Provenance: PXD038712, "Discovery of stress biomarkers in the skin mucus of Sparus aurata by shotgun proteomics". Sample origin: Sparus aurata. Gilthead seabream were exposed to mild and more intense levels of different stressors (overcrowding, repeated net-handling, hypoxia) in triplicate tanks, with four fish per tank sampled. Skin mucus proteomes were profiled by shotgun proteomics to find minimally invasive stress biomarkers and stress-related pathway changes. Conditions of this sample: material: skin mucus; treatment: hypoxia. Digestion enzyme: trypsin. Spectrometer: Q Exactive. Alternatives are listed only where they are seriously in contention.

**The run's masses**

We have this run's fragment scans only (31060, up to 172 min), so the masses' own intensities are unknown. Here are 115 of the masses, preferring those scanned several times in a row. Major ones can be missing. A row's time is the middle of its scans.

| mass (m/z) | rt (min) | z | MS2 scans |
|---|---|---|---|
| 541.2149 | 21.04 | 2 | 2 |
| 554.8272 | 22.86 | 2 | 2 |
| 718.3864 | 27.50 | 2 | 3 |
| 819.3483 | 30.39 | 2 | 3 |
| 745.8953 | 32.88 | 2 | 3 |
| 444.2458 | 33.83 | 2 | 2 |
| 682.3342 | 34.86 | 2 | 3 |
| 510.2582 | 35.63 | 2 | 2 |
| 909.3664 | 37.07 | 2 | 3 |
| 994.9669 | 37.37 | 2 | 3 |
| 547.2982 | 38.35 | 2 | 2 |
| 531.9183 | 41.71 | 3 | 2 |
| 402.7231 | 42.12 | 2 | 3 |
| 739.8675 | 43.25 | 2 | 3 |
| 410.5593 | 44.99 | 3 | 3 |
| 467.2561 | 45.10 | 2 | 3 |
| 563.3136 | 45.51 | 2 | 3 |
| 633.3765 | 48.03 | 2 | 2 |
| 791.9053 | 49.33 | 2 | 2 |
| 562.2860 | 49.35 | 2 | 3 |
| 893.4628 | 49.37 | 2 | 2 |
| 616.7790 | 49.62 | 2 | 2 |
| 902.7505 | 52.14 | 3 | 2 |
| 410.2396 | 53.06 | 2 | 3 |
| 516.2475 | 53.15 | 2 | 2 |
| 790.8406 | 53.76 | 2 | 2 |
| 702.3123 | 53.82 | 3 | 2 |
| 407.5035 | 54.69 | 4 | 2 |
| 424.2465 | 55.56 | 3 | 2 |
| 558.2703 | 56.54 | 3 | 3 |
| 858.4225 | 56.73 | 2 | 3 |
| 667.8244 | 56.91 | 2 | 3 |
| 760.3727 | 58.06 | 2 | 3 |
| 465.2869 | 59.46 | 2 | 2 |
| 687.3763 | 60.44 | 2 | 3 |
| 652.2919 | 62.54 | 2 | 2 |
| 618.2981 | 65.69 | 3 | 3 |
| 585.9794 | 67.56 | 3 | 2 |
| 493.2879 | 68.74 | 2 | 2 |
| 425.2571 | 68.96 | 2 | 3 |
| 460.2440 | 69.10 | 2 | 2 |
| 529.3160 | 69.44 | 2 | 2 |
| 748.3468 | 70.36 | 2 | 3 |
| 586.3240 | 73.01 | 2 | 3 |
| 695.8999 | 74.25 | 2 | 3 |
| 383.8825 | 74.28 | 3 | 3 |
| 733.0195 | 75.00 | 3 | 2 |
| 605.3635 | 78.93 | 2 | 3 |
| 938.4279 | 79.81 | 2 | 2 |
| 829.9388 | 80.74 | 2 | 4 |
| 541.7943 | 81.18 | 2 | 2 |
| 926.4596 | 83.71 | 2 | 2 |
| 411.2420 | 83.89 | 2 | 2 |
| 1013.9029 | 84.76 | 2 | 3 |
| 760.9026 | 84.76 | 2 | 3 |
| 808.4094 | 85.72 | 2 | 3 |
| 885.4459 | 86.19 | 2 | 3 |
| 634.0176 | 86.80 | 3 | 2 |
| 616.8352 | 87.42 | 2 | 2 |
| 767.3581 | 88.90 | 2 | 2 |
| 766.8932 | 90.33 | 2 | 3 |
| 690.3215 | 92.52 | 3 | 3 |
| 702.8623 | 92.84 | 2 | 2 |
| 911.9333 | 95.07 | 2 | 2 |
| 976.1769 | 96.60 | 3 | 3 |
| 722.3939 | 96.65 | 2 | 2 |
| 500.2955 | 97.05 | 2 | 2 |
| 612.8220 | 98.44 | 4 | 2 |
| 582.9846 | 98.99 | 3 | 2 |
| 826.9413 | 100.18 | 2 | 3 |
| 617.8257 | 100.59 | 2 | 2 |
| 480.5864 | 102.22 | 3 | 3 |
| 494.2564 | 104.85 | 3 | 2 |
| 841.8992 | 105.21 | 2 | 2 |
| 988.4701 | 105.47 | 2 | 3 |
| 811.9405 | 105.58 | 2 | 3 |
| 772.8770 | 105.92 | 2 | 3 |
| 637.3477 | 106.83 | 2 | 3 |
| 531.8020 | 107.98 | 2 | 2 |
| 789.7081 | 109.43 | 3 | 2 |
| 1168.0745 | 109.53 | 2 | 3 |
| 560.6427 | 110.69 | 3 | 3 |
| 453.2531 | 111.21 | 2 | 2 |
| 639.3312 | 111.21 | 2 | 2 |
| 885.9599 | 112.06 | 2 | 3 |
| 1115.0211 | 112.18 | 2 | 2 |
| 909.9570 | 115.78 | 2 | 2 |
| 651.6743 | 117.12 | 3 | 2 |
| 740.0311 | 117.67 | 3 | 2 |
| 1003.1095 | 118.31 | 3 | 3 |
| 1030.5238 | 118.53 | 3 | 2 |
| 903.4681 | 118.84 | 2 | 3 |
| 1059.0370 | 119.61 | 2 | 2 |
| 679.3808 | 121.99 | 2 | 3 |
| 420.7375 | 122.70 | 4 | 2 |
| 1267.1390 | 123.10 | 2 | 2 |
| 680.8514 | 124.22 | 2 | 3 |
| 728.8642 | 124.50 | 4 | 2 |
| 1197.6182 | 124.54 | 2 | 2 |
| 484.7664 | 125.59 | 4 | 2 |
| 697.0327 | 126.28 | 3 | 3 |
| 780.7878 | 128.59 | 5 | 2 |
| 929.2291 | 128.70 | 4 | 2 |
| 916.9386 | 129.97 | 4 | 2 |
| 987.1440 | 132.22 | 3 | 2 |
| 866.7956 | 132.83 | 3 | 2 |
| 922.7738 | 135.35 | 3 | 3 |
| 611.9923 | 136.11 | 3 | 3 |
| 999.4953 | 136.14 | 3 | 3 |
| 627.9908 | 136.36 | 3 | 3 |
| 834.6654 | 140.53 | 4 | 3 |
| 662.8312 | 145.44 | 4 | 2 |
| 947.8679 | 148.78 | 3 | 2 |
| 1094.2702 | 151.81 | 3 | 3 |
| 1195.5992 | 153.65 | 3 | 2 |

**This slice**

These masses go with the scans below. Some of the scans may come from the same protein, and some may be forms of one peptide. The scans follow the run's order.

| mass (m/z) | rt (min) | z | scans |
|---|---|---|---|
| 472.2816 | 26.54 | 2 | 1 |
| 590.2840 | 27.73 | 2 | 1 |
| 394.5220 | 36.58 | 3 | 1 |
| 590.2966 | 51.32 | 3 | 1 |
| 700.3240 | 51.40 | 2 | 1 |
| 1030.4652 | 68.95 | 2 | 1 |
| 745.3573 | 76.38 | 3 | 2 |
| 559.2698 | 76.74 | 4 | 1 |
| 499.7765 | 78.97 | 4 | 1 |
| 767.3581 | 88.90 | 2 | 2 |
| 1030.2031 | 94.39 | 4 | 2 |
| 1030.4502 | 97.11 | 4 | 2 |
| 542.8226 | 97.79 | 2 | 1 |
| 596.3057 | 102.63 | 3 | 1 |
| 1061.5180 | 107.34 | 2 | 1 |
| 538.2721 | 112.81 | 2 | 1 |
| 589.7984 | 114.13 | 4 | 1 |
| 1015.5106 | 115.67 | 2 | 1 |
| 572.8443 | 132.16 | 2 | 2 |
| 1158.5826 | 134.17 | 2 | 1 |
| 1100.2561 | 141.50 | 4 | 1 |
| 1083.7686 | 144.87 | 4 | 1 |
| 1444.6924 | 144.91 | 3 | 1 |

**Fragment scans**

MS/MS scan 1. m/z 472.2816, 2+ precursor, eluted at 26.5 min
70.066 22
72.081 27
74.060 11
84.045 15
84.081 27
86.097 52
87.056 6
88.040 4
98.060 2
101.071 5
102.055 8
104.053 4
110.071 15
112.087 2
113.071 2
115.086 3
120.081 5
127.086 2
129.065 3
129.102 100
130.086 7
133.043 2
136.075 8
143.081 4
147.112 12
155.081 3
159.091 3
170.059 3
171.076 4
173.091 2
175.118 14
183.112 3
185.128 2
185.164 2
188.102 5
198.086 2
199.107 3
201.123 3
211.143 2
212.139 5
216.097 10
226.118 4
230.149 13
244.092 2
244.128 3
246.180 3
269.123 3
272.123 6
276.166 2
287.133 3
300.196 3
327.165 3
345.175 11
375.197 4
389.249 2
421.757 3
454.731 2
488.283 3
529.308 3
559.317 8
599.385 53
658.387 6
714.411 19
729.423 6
Fragment annotation: 175.118 (y1) | 276.166 (y2) | 389.249 (y3) | 599.385 (y5) | 300.196 (y5^2+) | 714.411 (y6) | 421.757 (y7^2+) | 230.149 (b2) | 345.175 (b3) | 212.139 (b2-H2O) | 327.165 (b3-H2O) | 74.060 (a1) | 70.066 (immonium P) | 84.081 (immonium K-NH3) | 86.097 (immonium L/I) | 88.040 (immonium D) | 112.087 (immonium R-NH3)
Proposed sequence: TKDPLLTR
Probability: 0.99
Likely co-fragmented peptide: NTAVAIAER (2+), giving 216.097 (b2) | 287.133 (b3) | 375.197 (y3) | 488.283 (y4) | 559.317 (y5) | 658.387 (y6) | 729.423 (y7)

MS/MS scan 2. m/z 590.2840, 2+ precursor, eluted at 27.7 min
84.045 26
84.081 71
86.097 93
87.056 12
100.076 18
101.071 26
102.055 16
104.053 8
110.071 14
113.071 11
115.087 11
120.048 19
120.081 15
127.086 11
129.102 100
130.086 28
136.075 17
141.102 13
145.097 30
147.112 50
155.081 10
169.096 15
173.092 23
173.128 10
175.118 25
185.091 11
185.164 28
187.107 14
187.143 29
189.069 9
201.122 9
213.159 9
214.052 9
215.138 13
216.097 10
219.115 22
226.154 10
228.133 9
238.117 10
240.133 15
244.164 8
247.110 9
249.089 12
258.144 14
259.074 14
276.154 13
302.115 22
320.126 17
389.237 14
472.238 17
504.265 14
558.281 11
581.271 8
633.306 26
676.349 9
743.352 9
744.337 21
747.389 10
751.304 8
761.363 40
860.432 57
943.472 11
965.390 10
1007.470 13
Fragment annotation: 147.112 (y1) | 276.154 (y2) | 389.237 (y3) | 504.265 (y4) | 633.306 (y5) | 761.363 (y6) | 860.432 (y7) | 1007.470 (y8) | 173.092 (b2) | 320.126 (b3) | 129.102 (y1-H2O) | 130.086 (y1-NH3) | 258.144 (y2-H2O) | 743.352 (y6-H2O) | 744.337 (y6-NH3) | 943.472 (y8-CH4SO) | 155.081 (b2-H2O) | 302.115 (b3-H2O) | 145.097 (a2) | 558.281 (precursor-CH4SO^2+) | 581.271 (precursor-H2O^2+) | 219.115 (int M(+15.99)V-CO) | 228.133 (int VQ) | 247.110 (int M(+15.99)V) | 249.089 (int TM(+15.99)) | 84.045 (immonium E-H2O) | 84.081 (immonium K-NH3) | 86.097 (immonium L/I) | 101.071 (immonium Q) | 102.055 (immonium E) | 104.053 (immonium M)
Proposed sequence: ATM(+15.99)VQEDLEK
Probability: 0.99

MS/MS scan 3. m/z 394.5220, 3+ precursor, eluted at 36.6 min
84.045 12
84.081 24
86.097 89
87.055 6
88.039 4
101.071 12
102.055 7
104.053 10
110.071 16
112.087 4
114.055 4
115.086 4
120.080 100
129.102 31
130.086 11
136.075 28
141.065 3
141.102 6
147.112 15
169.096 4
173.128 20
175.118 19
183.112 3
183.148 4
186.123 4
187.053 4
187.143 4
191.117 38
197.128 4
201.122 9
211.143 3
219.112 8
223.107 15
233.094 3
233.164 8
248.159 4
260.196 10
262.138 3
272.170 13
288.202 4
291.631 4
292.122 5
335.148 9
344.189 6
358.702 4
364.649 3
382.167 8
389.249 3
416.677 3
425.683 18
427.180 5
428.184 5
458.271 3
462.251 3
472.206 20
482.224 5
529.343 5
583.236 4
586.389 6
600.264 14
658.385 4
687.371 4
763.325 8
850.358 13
Fragment annotation: 175.118 (y1) | 335.148 (y2) | 472.206 (y3) | 600.264 (y4) | 763.325 (y5) | 382.167 (y5^2+) | 850.358 (y6) | 425.683 (y6^2+) | 482.224 (y7^2+) | 219.112 (b2) | 583.236 (y4-NH3) | 292.122 (y4-NH3^2+) | 416.677 (y6-H2O^2+) | 191.117 (a2) | 173.128 (int LS-CO) | 183.112 (int LS-H2O) | 201.122 (int LS) | 84.045 (immonium Q-NH3) | 86.097 (immonium L/I) | 101.071 (immonium Q) | 110.071 (immonium H) | 112.087 (immonium R-NH3) | 120.080 (immonium F) | 136.075 (immonium Y)
Proposed sequence: AFLSYQHC(+57.02)R
Probability: 0.99

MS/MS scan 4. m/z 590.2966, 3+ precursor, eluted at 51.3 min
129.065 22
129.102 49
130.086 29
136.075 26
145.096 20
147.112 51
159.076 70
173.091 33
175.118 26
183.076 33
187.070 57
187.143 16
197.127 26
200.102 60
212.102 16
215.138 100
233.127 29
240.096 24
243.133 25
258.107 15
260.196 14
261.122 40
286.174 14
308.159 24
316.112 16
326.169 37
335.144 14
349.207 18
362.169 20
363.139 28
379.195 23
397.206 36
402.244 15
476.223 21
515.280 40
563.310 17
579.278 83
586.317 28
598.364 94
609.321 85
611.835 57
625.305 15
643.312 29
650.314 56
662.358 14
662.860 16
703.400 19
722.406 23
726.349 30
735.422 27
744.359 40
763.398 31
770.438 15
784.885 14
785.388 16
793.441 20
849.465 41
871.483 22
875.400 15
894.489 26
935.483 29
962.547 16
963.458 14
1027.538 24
Fragment annotation: 147.112 (y1) | 349.207 (y3) | 609.321 (y5) | 722.406 (y6) | 793.441 (y7) | 894.489 (y8) | 643.312 (b6) | 744.359 (b7) | 875.400 (b8) | 129.102 (y1-H2O) | 130.086 (y1-NH3) | 625.305 (b6-H2O) | 726.349 (b7-H2O) | 286.174 (int TAL) | 362.169 (int PYT) | 136.075 (immonium Y)
Proposed sequence: ERQASATMTALPYTTK
Probability: 0.90

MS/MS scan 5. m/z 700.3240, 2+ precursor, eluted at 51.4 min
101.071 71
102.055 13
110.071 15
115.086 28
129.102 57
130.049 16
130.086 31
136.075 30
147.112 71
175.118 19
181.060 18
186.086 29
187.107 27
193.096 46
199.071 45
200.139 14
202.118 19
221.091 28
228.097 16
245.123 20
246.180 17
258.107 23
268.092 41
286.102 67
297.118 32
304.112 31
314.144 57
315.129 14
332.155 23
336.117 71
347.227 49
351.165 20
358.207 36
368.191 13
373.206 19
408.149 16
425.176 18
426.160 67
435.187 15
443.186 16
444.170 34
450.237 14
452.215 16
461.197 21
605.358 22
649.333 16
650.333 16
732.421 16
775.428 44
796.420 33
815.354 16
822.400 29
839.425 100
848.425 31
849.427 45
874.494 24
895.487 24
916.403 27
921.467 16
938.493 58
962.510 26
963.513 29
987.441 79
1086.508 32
Fragment annotation: 147.112 (y1) | 452.215 (y4) | 815.354 (y7) | 916.403 (y8) | 987.441 (y9) | 1086.508 (y10) | 186.086 (b2) | 314.144 (b3) | 129.102 (y1-H2O) | 130.086 (y1-NH3) | 435.187 (y4-NH3) | 297.118 (b3-NH3) | 101.071 (immonium Q)
Proposed sequence: ANQVATDTFSSMK
Probability: 0.90

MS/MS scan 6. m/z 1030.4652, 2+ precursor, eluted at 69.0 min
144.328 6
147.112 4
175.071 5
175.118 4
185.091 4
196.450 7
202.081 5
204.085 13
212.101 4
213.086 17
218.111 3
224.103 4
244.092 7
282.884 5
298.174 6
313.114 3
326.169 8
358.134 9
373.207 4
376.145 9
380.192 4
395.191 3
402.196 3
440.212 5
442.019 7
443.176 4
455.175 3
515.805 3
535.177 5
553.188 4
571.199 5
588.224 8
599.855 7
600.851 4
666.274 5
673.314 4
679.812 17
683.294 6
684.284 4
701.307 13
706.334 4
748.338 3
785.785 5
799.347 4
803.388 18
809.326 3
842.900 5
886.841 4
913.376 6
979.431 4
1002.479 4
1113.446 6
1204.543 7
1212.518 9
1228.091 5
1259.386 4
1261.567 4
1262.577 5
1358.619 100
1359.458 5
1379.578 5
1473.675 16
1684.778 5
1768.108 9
Fragment annotation: 147.112 (y1) | 979.431 (y9) | 1204.543 (y11) | 1261.567 (y12) | 1358.619 (y13) | 679.812 (y13^2+) | 175.071 (b2) | 376.145 (b4) | 588.224 (b6) | 701.307 (b7) | 244.092 (b3-H2O) | 358.134 (b4-H2O) | 571.199 (b6-NH3) | 683.294 (b7-H2O) | 684.284 (b7-NH3) | 673.314 (a7) | 185.091 (int PD-CO) | 202.081 (int SN) | 212.101 (int NP) | 213.086 (int PD) | 326.169 (int PDI) | 380.192 (int PGPQ) | 440.212 (int NPDI) | 1262.577 (y12 isotope)
Proposed sequence: SSSNPDIPGPQMSAEDAEVK selected as M+1
Probability: 0.90

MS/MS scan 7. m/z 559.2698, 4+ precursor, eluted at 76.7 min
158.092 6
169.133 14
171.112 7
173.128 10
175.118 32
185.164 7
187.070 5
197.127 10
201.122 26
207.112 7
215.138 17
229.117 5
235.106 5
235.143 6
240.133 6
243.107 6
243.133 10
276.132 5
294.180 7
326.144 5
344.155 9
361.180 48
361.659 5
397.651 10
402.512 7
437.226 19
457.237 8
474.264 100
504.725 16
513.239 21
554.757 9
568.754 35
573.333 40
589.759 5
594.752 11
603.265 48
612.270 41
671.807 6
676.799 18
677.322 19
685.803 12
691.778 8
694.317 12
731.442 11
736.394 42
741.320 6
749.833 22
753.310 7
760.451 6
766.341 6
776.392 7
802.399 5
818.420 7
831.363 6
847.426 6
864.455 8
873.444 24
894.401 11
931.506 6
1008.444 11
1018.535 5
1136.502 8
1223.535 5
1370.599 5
Fragment annotation: 175.118 (y1) | 361.180 (y3) | 474.264 (y4) | 573.333 (y5) | 736.394 (y6) | 864.455 (y7) | 229.117 (b2) | 766.341 (b6) | 894.401 (b7) | 1008.444 (b8) | 504.725 (b8^2+) | 1136.502 (b9) | 568.754 (b9^2+) | 1223.535 (b10) | 612.270 (b10^2+) | 1370.599 (b11) | 685.803 (b11^2+) | 749.833 (b12^2+) | 831.363 (b13^2+) | 158.092 (y1-NH3) | 344.155 (y3-NH3) | 457.237 (y4-NH3) | 847.426 (y7-NH3) | 603.265 (b10-H2O^2+) | 676.799 (b11-H2O^2+) | 741.320 (b12-NH3^2+) | 201.122 (a2) | 171.112 (int LG) | 187.070 (int GE) | 207.112 (int SF-CO) | 235.106 (int SF) | 243.107 (int QN) | 276.132 (int FQ)
Proposed sequence: DIHRDEQNQSFQYVLGER
Probability: 0.99

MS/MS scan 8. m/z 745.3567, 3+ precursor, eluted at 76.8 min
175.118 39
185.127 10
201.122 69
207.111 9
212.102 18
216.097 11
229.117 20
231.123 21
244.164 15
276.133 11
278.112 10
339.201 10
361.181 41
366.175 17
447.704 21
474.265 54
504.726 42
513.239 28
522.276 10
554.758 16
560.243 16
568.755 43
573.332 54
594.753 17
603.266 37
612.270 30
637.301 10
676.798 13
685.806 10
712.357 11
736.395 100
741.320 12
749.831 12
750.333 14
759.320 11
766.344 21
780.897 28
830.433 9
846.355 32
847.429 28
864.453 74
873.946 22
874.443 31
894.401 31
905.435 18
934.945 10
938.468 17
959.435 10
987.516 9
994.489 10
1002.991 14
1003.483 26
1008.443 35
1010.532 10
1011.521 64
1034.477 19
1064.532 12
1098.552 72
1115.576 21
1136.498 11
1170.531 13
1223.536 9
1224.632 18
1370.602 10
The same neutral mass as scan 7, in a different charge state and at about the same time. The peaks in common include scan 7's b11^2+, b12^2+, y1, y3, y4, y5, y6 and y7.
Fragment annotation: 175.118 (y1) | 361.181 (y3) | 474.265 (y4) | 573.332 (y5) | 736.395 (y6) | 864.453 (y7) | 1011.521 (y8) | 1098.552 (y9) | 934.945 (y15^2+) | 229.117 (b2) | 366.175 (b3) | 522.276 (b4) | 637.301 (b5) | 766.344 (b6) | 894.401 (b7) | 447.704 (b7^2+) | 1008.443 (b8) | 504.726 (b8^2+) | 1136.498 (b9) | 568.755 (b9^2+) | 1223.536 (b10) | 612.270 (b10^2+) | 1370.602 (b11) | 685.806 (b11^2+) | 749.831 (b12^2+) | 847.429 (y7-NH3) | 994.489 (y8-NH3) | 560.243 (b9-NH3^2+) | 603.266 (b10-H2O^2+) | 676.798 (b11-H2O^2+) | 741.320 (b12-NH3^2+) | 201.122 (a2) | 216.097 (int QS) | 276.133 (int FQ) | 750.333 (b12^2+ isotope)
Proposed sequence: DIHRDEQNQSFQYVLGER
Probability: 0.99

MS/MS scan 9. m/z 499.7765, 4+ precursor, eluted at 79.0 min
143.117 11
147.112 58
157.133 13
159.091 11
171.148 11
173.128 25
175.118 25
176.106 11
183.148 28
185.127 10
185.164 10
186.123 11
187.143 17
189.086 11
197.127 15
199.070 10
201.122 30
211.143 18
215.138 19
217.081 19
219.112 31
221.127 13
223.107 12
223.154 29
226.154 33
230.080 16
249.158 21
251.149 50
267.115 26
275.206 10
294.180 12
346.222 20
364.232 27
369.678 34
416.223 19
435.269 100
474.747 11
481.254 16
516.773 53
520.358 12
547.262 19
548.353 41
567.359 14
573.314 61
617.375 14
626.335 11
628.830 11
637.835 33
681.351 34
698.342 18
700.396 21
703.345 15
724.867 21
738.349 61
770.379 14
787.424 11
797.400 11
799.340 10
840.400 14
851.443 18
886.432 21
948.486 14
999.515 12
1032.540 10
Fragment annotation: 147.112 (y1) | 275.206 (y2) | 481.254 (y8^2+) | 1032.540 (y9) | 516.773 (y9^2+) | 573.314 (y10^2+) | 637.835 (y11^2+) | 681.351 (y12^2+) | 724.867 (y13^2+) | 251.149 (b2) | 364.232 (b3) | 435.269 (b4) | 548.353 (b5) | 628.830 (y11-H2O^2+) | 346.222 (b3-H2O) | 617.375 (b6-H2O) | 223.154 (a2) | 520.358 (a5) | 157.133 (int LA-CO) | 173.128 (int LS-CO) | 185.127 (int LA) | 189.086 (int SE-CO) | 199.070 (int SE-H2O) | 201.122 (int LS) | 217.081 (int SE)
Proposed sequence: HLLALSSELANARDETKK
Probability: 0.99

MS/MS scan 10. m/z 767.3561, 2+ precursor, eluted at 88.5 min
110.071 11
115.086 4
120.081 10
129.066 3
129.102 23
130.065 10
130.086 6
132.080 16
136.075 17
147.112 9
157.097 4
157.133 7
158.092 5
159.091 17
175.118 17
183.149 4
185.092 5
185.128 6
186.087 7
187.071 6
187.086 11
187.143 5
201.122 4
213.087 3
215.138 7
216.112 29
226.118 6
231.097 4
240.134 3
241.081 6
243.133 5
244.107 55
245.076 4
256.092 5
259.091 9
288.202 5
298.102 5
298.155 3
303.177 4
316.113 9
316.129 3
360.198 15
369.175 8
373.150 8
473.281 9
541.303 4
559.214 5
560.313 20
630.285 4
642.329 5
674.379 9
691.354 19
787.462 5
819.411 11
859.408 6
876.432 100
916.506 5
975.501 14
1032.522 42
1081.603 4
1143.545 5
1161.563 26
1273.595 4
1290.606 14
Fragment annotation: 175.118 (y1) | 303.177 (y2) | 360.198 (y3) | 473.281 (y4) | 560.313 (y5) | 691.354 (y6) | 819.411 (y7) | 876.432 (y8) | 975.501 (y9) | 1032.522 (y10) | 1161.563 (y11) | 1290.606 (y12) | 244.107 (b2) | 373.150 (b3) | 559.214 (b5) | 158.092 (y1-NH3) | 859.408 (y8-NH3) | 1143.545 (y11-H2O) | 216.112 (a2) | 129.102 (int GV-CO) | 157.097 (int GV) | 186.087 (int GQ) | 187.071 (int EG) | 201.122 (int SL) | 231.097 (int EE-CO) | 241.081 (int EE-H2O) | 259.091 (int EE) | 298.102 (int EEG-H2O) | 316.113 (int EEG) | 316.129 (int WE) | 159.091 (immonium W)
Proposed sequence: GWEEGVGQMSLGQR
Probability: 0.99

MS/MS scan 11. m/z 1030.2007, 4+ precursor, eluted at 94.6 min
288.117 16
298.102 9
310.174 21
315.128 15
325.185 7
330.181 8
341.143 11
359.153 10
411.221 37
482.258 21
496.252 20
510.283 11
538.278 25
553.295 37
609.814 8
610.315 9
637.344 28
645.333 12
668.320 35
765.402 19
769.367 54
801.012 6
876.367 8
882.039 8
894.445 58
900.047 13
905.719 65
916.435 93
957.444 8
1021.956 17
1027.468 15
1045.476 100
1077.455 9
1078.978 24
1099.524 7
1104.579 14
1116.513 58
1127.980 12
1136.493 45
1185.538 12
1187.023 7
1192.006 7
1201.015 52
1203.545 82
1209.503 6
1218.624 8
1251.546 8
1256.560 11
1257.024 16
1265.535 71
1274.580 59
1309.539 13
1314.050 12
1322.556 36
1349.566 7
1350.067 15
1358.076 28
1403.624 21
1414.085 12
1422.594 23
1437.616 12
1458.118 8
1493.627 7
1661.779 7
Fragment annotation: 310.174 (y2) | 411.221 (y3) | 482.258 (y4) | 553.295 (y5) | 668.320 (y6) | 769.367 (y7) | 916.435 (y8) | 1045.476 (y9) | 1116.513 (y10) | 1203.545 (y11) | 1274.580 (y12) | 1403.624 (y13) | 330.181 (b3) | 538.278 (b5) | 637.344 (b6) | 765.402 (b7) | 894.445 (b8) | 496.252 (b9^2+) | 1104.579 (b10) | 1218.624 (b11) | 609.814 (b11^2+) | 645.333 (b12^2+) | 1661.779 (b15) | 957.444 (b17^2+) | 1021.956 (b18^2+) | 1078.978 (b19^2+) | 1136.493 (b20^2+) | 1201.015 (b21^2+) | 801.012 (b21^3+) | 1265.535 (b22^2+) | 1322.556 (b23^2+) | 882.039 (b23^3+) | 1358.076 (b24^2+) | 905.719 (b24^3+) | 1422.594 (b25^2+) | 1458.118 (b26^2+) | 1027.468 (y9-H2O) | 1185.538 (y11-H2O) | 1256.560 (y12-H2O) | 1127.980 (b20-NH3^2+) | 1192.006 (b21-H2O^2+) | 1257.024 (b22-NH3^2+) | 1314.050 (b23-NH3^2+) | 1349.566 (b24-NH3^2+) | 1414.085 (b25-NH3^2+) | 510.283 (a5) | 288.117 (int EAS) | 315.128 (int NAE) | 325.185 (int PLN) | 359.153 (int AEAS) | 610.315 (b11^2+ isotope) | 1350.067 (b24-NH3^2+ isotope)
Proposed sequence: VMVAHVQEPLNAENEHDENDEENAEASAEFTDAATYK
Probability: 0.99

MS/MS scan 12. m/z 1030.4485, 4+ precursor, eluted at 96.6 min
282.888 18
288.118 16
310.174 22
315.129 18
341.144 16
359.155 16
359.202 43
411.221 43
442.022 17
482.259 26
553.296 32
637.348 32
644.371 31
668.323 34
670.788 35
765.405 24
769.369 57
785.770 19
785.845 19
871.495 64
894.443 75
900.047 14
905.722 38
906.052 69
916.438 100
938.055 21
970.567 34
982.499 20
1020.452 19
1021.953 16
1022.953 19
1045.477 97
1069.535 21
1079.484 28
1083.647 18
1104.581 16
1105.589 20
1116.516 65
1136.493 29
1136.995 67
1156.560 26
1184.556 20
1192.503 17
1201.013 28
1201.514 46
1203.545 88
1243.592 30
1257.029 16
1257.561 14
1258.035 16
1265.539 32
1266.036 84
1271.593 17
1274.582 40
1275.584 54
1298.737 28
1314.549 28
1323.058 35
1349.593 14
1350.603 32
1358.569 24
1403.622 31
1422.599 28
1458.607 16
Fragment annotation: 310.174 (y2) | 411.221 (y3) | 482.259 (y4) | 553.296 (y5) | 668.323 (y6) | 769.369 (y7) | 916.438 (y8) | 1045.477 (y9) | 1116.516 (y10) | 1203.545 (y11) | 1274.582 (y12) | 1403.622 (y13) | 637.348 (b6) | 765.405 (b7) | 894.443 (b8) | 1104.581 (b10) | 1021.953 (b18^2+) | 1079.484 (b19^2+) | 1136.995 (b20^2+) | 1201.514 (b21^2+) | 1266.036 (b22^2+) | 1323.058 (b23^2+) | 1358.569 (b24^2+) | 906.052 (b24^3+) | 1458.607 (b26^2+) | 1257.561 (y12-NH3) | 785.845 (y15-H2O^2+) | 1192.503 (b21-H2O^2+) | 1257.029 (b22-H2O^2+) | 1314.549 (b23-NH3^2+) | 288.118 (int EAS) | 315.129 (int NAE) | 359.155 (int AEAS) | 1105.589 (b10 isotope) | 1275.584 (y12 isotope)
Proposed sequence: VMVAHVQEPLNAENEHDEN(+0.98)DEENAEASAEFTDAATYK
Probability: 0.30
Lower-ranked matches: VMVAHVQEPLNAENEHDENDEEN(+0.98)AEASAEFTDAATYK 0.25; VMVAHVQEPLNAEN(+0.98)EHDENDEENAEASAEFTDAATYK 0.20; VMVAHVQEPLN(+0.98)AENEHDENDEENAEASAEFTDAATYK 0.15

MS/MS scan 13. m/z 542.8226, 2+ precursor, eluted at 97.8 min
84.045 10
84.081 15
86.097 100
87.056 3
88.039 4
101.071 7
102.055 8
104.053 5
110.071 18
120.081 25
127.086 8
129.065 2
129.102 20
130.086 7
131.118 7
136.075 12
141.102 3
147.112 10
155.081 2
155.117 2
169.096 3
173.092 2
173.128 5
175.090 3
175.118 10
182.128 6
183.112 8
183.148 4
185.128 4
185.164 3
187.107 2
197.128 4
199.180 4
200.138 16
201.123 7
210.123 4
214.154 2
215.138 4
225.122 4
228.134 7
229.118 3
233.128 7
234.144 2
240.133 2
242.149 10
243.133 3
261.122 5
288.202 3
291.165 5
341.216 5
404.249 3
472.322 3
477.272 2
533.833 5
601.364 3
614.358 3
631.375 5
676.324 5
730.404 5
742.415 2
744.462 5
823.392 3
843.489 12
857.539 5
Fragment annotation: 175.118 (y1) | 288.202 (y2) | 472.322 (y4) | 601.364 (y5) | 730.404 (y6) | 843.489 (y7) | 242.149 (b2) | 477.272 (y8-H2O^2+) | 225.122 (b2-NH3) | 214.154 (a2) | 84.045 (immonium E-H2O) | 86.097 (immonium L/I) | 101.071 (immonium Q) | 102.055 (immonium E)
Proposed sequence: LQLEEALLR
Probability: 0.99

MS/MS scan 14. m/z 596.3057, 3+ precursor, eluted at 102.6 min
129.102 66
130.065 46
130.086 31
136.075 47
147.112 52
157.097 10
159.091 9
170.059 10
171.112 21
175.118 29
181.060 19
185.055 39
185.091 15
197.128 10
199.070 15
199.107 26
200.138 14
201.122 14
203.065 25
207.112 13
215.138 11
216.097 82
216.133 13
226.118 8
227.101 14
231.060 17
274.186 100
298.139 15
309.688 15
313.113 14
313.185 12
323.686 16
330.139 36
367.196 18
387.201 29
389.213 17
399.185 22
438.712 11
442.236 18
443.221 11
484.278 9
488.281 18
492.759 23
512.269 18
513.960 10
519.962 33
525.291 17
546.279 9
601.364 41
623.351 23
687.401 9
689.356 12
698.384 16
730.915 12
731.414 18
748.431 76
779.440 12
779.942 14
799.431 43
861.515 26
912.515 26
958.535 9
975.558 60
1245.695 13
Fragment annotation: 147.112 (y1) | 367.196 (y3) | 698.384 (y6) | 799.431 (y7) | 912.515 (y8) | 525.291 (y9^2+) | 1245.695 (y11) | 623.351 (y11^2+) | 129.102 (y1-H2O) | 130.086 (y1-NH3) | 136.075 (immonium Y)
Proposed sequence: DNPSQPVHLTAFLGYK
Probability: 0.90
Likely co-fragmented peptide: SQNLFLVDVR (2+), giving 175.118 (y1) | 216.097 (b2) | 274.186 (y2) | 330.139 (b3) | 389.213 (y3) | 443.221 (b4) | 488.281 (y4) | 601.364 (y5) | 748.431 (y6) | 861.515 (y7) | 975.558 (y8)

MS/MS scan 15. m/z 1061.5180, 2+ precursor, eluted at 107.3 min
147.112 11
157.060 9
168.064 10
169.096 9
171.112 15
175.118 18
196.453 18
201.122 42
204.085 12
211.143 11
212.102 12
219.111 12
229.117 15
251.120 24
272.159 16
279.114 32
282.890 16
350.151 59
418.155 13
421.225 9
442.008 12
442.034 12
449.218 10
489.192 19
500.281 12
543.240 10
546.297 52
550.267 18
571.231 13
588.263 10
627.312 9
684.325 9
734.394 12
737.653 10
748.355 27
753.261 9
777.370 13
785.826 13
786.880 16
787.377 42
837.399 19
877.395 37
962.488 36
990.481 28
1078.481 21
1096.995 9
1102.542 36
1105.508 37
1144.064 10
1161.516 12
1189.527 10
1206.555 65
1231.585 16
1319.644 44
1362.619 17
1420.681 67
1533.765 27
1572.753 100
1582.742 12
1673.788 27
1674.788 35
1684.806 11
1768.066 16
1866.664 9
Fragment annotation: 147.112 (y1) | 777.370 (y6) | 1102.542 (y9) | 1231.585 (y10) | 1362.619 (y11) | 1572.753 (y13) | 786.880 (y13^2+) | 1673.788 (y14) | 837.399 (y14^2+) | 279.114 (b2) | 350.151 (b3) | 449.218 (b4) | 550.267 (b5) | 251.120 (a2) | 421.225 (a4) | 272.159 (int AVT) | 1674.788 (y14 isotope)
Proposed sequence: MFAVTPLMEPVERDEETK
Probability: 0.98
Likely co-fragmented peptide: VASSNELTLTDIESDGLSNR (2+), giving 171.112 (b2) | 175.118 (y1) | 546.297 (y5) | 588.263 (b6) | 748.355 (y7) | 877.395 (y8) | 990.481 (y9) | 1105.508 (y10) | 1206.555 (y11) | 1319.644 (y12) | 1420.681 (y13) | 1533.765 (y14)

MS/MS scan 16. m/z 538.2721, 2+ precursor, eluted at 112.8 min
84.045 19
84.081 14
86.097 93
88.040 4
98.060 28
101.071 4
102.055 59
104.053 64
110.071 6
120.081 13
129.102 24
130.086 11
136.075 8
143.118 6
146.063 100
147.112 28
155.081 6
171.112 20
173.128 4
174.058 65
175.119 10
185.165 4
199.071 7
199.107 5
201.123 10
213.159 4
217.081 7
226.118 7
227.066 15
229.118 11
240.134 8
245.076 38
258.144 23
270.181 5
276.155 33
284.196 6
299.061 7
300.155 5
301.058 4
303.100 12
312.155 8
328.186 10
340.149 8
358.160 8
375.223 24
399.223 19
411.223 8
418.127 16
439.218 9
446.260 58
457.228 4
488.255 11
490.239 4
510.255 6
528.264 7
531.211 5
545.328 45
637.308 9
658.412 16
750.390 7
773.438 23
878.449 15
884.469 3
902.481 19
Fragment annotation: 147.112 (y1) | 276.155 (y2) | 375.223 (y3) | 446.260 (y4) | 545.328 (y5) | 658.412 (y6) | 773.438 (y7) | 902.481 (y8) | 174.058 (b1) | 303.100 (b2) | 418.127 (b3) | 531.211 (b4) | 129.102 (y1-H2O) | 130.086 (y1-NH3) | 258.144 (y2-H2O) | 884.469 (y8-H2O) | 146.063 (a1) | 143.118 (int VA-CO) | 171.112 (int VA) | 185.165 (int IV-CO) | 201.123 (int DI-CO) | 213.159 (int IV) | 217.081 (int ED-CO) | 227.066 (int ED-H2O) | 229.118 (int DI) | 245.076 (int ED) | 270.181 (int VAV) | 284.196 (int IVA) | 300.155 (int AVE) | 328.186 (int DIV) | 340.149 (int EDI-H2O) | 358.160 (int EDI) | 399.223 (int DIVA) | 457.228 (int EDIV) | 84.045 (immonium E-H2O) | 84.081 (immonium K-NH3) | 86.097 (immonium L/I) | 88.040 (immonium D) | 102.055 (immonium E) | 104.053 (immonium M)
Proposed sequence: (+42.01)-MEDIVAVEK
Probability: 0.99

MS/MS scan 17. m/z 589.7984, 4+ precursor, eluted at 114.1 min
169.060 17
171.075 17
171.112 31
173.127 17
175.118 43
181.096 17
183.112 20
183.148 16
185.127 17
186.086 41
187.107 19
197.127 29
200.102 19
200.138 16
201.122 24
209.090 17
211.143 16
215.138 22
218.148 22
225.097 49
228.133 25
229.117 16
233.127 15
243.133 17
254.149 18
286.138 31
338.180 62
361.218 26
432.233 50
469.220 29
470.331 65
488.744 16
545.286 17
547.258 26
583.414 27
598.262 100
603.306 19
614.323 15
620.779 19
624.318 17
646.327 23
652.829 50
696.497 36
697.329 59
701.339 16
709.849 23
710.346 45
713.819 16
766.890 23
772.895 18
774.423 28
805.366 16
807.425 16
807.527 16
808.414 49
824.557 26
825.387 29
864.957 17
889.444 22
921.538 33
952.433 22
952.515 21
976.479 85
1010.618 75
Fragment annotation: 175.118 (y1) | 432.233 (y3) | 547.258 (y4) | 646.327 (y5) | 774.423 (y6) | 889.444 (y7) | 976.479 (y8) | 488.744 (y8^2+) | 545.286 (y9^2+) | 624.318 (y11^2+) | 652.829 (y12^2+) | 709.849 (y13^2+) | 225.097 (b2) | 338.180 (b3) | 469.220 (b4) | 598.262 (b5) | 697.329 (b6) | 825.387 (b7) | 701.339 (y13-NH3^2+) | 173.127 (int IS-CO) | 183.112 (int IS-H2O) | 197.127 (int TI-H2O) | 200.138 (int VQ-CO) | 201.122 (int IS) | 215.138 (int TI) | 228.133 (int VQ) | 229.117 (int EV)
Proposed sequence: SHLMEVQLNGGTISDKVDWAR
Probability: 0.99

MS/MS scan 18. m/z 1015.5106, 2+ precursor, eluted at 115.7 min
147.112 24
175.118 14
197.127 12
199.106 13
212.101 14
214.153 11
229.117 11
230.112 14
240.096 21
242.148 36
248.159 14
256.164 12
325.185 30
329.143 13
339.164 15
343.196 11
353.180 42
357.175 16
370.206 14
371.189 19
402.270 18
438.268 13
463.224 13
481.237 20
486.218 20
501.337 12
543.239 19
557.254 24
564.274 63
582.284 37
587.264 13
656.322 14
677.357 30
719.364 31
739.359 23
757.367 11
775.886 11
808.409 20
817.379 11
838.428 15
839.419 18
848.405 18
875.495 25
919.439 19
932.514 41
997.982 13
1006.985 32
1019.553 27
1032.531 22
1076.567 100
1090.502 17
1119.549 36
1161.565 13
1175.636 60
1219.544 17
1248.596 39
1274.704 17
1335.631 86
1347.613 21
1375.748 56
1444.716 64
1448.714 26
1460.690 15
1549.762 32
Fragment annotation: 147.112 (y1) | 248.159 (y2) | 719.364 (y6) | 848.405 (y7) | 919.439 (y8) | 1032.531 (y9) | 1161.565 (y10) | 1248.596 (y11) | 1335.631 (y12) | 1448.714 (y13) | 1549.762 (y14) | 839.419 (y15^2+) | 240.096 (b2) | 353.180 (b3) | 481.237 (b4) | 582.284 (b5) | 463.224 (b4-H2O) | 564.274 (b5-H2O) | 677.357 (b6-H2O) | 212.101 (a2) | 325.185 (a3) | 1006.985 (precursor-NH3^2+) | 214.153 (int QL-CO) | 230.112 (int QT) | 242.148 (int QL) | 343.196 (int LQT) | 370.206 (int QLQ)
Proposed sequence: (-17.03)-QQLQTLSSELAEARDETK
Probability: 0.99

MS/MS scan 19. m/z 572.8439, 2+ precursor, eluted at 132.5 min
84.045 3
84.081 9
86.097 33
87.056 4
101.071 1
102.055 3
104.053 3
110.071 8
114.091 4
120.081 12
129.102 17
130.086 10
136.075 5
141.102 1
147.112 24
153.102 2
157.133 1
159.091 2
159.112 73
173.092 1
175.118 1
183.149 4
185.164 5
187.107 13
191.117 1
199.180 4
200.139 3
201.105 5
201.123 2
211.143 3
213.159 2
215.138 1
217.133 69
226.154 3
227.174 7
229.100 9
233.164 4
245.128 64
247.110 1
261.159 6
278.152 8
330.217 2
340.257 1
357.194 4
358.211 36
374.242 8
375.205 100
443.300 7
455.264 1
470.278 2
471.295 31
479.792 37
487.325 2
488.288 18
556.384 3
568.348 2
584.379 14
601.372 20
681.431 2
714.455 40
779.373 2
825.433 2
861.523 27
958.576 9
Fragment annotation: 147.112 (y1) | 278.152 (y2) | 375.205 (y3) | 488.288 (y4) | 601.372 (y5) | 714.455 (y6) | 861.523 (y7) | 958.576 (y8) | 479.792 (y8^2+) | 187.107 (b2) | 129.102 (y1-H2O) | 130.086 (y1-NH3) | 357.194 (y3-H2O) | 470.278 (y4-H2O) | 159.112 (a2) | 183.149 (int IP-CO) | 199.180 (int II-CO) | 201.105 (int PM-CO) | 211.143 (int IP) | 217.133 (int PF-CO) | 227.174 (int II) | 229.100 (int PM) | 233.164 (int FI-CO) | 245.128 (int PF) | 261.159 (int FI) | 340.257 (int III) | 358.211 (int PFI) | 374.242 (int FII) | 455.264 (int IIPM) | 471.295 (int PFII) | 487.325 (int FIII) | 584.379 (int PFIII) | 681.431 (int PFIIIP) | 84.081 (immonium K-NH3) | 86.097 (immonium L/I) | 104.053 (immonium M) | 120.081 (immonium F)
Proposed sequence: SVPFIIIPMK
Probability: 0.99

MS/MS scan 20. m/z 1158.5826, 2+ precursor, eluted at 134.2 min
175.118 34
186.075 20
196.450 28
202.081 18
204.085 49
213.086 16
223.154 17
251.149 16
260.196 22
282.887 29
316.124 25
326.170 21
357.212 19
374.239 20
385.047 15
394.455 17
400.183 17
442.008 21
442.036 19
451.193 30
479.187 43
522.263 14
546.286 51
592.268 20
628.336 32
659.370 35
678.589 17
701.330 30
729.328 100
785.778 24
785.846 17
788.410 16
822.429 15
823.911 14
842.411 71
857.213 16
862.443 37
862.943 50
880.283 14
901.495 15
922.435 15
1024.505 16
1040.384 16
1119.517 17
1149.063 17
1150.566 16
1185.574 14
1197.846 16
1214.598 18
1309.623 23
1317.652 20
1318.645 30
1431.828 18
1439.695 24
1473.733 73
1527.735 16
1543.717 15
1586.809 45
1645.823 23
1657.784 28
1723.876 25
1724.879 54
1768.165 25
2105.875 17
Fragment annotation: 260.196 (y2) | 374.239 (y3) | 546.286 (y5) | 659.370 (y6) | 788.410 (y7) | 901.495 (y8) | 1317.652 (y12) | 1473.733 (y14) | 1586.809 (y15) | 1723.876 (y16) | 862.443 (y16^2+) | 202.081 (b2) | 316.124 (b3) | 479.187 (b4) | 592.268 (b5) | 729.328 (b6) | 842.411 (b7) | 1527.735 (b14) | 357.212 (y3-NH3) | 451.193 (a4) | 701.330 (a6) | 1149.063 (precursor-H2O^2+) | 223.154 (int IH-CO) | 251.149 (int IH) | 400.183 (int LGDN) | 862.943 (y16^2+ isotope) | 1318.645 (y12 isotope) | 1724.879 (y16 isotope)
Proposed sequence: SNNYIHIGVDTAELELGDNLK selected as M+1
Probability: 0.99

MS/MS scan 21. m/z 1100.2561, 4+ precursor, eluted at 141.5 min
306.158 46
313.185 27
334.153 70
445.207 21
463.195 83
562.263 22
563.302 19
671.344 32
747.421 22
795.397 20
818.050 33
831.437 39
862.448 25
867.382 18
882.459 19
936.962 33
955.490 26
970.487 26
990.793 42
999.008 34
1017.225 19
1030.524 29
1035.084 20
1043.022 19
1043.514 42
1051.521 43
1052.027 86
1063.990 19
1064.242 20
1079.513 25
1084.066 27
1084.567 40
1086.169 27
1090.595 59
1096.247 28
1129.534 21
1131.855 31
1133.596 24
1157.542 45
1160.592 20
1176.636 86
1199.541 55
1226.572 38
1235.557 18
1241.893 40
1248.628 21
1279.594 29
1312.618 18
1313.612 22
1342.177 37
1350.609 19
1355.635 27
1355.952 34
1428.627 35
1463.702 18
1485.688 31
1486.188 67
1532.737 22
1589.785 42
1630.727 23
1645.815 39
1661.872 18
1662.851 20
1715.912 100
Fragment annotation: 970.487 (y17^2+) | 1157.542 (y21^2+) | 1485.688 (y27^2+) | 990.793 (y27^3+) | 1241.893 (y34^3+) | 1279.594 (y35^3+) | 1312.618 (y36^3+) | 1355.635 (y37^3+) | 334.153 (b2) | 463.195 (b3) | 562.263 (b4) | 1313.612 (b11) | 1428.627 (b12) | 1350.609 (b24^2+) | 306.158 (a2) | 1486.188 (y27^2+ isotope)
Proposed sequence: FWEVISDEHGIDPTGTYHGDSDLQLDRINVYYNEASGGK
Probability: 0.60

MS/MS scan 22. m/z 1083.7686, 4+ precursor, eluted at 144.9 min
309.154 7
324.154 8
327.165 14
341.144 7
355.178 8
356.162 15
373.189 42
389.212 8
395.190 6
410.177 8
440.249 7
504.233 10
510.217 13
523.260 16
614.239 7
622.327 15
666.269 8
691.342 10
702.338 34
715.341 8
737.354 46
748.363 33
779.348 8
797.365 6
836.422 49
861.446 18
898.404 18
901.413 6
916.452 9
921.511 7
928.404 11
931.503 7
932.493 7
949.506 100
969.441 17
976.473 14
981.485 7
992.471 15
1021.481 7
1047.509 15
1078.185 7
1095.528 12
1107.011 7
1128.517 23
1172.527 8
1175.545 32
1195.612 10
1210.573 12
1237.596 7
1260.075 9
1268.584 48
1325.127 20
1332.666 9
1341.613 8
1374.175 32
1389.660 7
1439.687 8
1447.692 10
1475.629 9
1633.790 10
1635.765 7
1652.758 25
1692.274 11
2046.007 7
Fragment annotation: 691.342 (y6) | 748.363 (y7) | 861.446 (y8) | 976.473 (y9) | 1047.509 (y10) | 1210.573 (y11) | 1341.613 (y12) | 1652.758 (y15) | 1692.274 (y31^2+) | 1128.517 (y31^3+) | 410.177 (b4) | 523.260 (b5) | 622.327 (b6) | 737.354 (b7) | 836.422 (b8) | 949.506 (b9) | 309.154 (y5-NH3^2+) | 931.503 (b9-H2O) | 921.511 (a9) | 324.154 (int PPE) | 395.190 (int PPEA) | 440.249 (int KPDV) | 510.217 (int PPEAD)
Proposed sequence: HSNALVDVLPPEADSSIMMLTSDQKPDVMYADIGGMDIQK
Probability: 0.90

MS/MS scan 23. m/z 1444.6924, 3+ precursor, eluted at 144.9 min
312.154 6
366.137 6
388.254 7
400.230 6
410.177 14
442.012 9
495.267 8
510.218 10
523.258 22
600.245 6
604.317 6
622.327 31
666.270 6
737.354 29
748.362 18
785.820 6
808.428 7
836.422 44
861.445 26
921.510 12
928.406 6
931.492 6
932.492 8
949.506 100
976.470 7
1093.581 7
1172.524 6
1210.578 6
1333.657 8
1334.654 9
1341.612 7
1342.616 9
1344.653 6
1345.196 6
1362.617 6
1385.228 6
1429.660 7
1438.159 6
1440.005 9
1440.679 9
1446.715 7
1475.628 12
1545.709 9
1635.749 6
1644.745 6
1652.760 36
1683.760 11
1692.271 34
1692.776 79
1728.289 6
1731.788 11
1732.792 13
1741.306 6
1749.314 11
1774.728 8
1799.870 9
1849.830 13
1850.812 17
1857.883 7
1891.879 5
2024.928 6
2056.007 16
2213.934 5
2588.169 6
Same neutral mass as scan 22, in a different charge state and at about the same time. Shared peaks include scan 22's b9, y7, y8, y9, y11, y12, y15 and y31^2+.
Fragment annotation: 388.254 (y3) | 748.362 (y7) | 861.445 (y8) | 976.470 (y9) | 1210.578 (y11) | 1341.612 (y12) | 1440.679 (y13) | 1652.760 (y15) | 1692.271 (y31^2+) | 410.177 (b4) | 523.258 (b5) | 622.327 (b6) | 737.354 (b7) | 836.422 (b8) | 949.506 (b9) | 1891.879 (y17-NH3) | 1683.760 (y31-NH3^2+) | 604.317 (b6-H2O) | 931.492 (b9-H2O) | 1438.159 (b27-NH3^2+) | 495.267 (a5) | 808.428 (a8) | 921.510 (a9) | 312.154 (int PDV) | 510.218 (int PPEAD) | 1342.616 (y12 isotope) | 1692.776 (y31^2+ isotope)
Proposed sequence: HSNALVDVLPPEADSSIMMLTSDQKPDVMYADIGGMDIQK
Probability: 0.90

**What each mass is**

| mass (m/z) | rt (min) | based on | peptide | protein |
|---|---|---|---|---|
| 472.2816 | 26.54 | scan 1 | TKDPLLTR | Complement C3-like (A0A671YQN5) |
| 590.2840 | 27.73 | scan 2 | ATM(+15.99)VQEDLEK | MSN |
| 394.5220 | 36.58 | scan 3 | AFLSYQHC(+57.02)R | Complement C3-like (A0A671YQN5) |
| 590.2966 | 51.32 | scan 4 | ERQASATMTALPYTTK | Complement C3-like (A0A671YQN5) |
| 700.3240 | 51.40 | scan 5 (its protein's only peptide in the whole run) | ANQVATDTFSSMK | tap1 (rests on one peptide) |
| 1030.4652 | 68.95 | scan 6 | SSSNPDIPGPQMSAEDAEVK selected as M+1 | DOCK8 |
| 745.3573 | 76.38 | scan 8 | DIHRDEQNQSFQYVLGER | Complement C3-like (A0A671YQN5) |
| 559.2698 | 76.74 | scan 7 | DIHRDEQNQSFQYVLGER | Complement C3-like (A0A671YQN5) |
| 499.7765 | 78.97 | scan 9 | HLLALSSELANARDETKK | MSN |
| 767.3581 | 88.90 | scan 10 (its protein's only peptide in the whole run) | GWEEGVGQMSLGQR | FKBP1B (rests on one peptide) |
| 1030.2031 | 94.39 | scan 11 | VMVAHVQEPLNAENEHDENDEENAEASAEFTDAATYK | MSN |
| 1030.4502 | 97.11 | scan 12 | VMVAHVQEPLNAENEHDEN(+0.98)DEENAEASAEFTDAATYK (site uncertain) | MSN |
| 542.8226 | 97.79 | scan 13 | LQLEEALLR | DOCK8 |
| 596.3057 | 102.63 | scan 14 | DNPSQPVHLTAFLGYK | a variant or close relative of RPL3 |
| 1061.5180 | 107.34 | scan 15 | MFAVTPLMEPVERDEETK | Complement C3-like (A0A671YQN5) |
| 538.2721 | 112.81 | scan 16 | (+42.01)-MEDIVAVEK | PSMC4 |
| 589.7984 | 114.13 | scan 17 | SHLMEVQLNGGTISDKVDWAR | RPL3 |
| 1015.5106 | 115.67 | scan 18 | (-17.03)-QQLQTLSSELAEARDETK | a variant or close relative of MSN |
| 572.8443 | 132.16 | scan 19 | SVPFIIIPMK | Complement C3-like (A0A671YQN5) |
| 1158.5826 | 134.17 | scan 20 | SNNYIHIGVDTAELELGDNLK selected as M+1 | Complement C3-like (A0A671YQN5) |
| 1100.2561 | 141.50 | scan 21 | FWEVISDEHGIDPTGTYHGDSDLQLDRINVYYNEASGGK (uncertain) | tubb2b, if the peptide is right |
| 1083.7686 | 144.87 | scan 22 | HSNALVDVLPPEADSSIMMLTSDQKPDVMYADIGGMDIQK | PSMC4 |
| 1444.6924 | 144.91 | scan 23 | HSNALVDVLPPEADSSIMMLTSDQKPDVMYADIGGMDIQK | PSMC4 |

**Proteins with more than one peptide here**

- Scans 1, 3, 4, 7, 8, 15, 19 and 20: 7 peptides of Complement C3-like (LOC115582874, A0A671YQN5). These scans cover residues 150-167, 429-473, 892-901, 1578-1586 and 1605-1622 of its 1660 residues.
- Scans 2, 9, 11, 12 and 18: 4 peptides of Moesin a (MSN, A0A671WQX7) or of its close relatives.
- Scans 6 and 13: 2 peptides of Dedicator of cytokinesis 8 (DOCK8, A0A671TUV6). These scans cover residues 857-876 and 1323-1331 of its 2040 residues.
- Scans 14 and 17: 2 peptides of Large ribosomal subunit protein uL3 (RPL3, A0A671X145) or of its close relatives.
- Scans 16, 22 and 23: 2 peptides of 26S proteasome regulatory subunit 6B (PSMC4, A0A671Y2M8). These scans cover residues 1-9 and 134-173 of its 417 residues.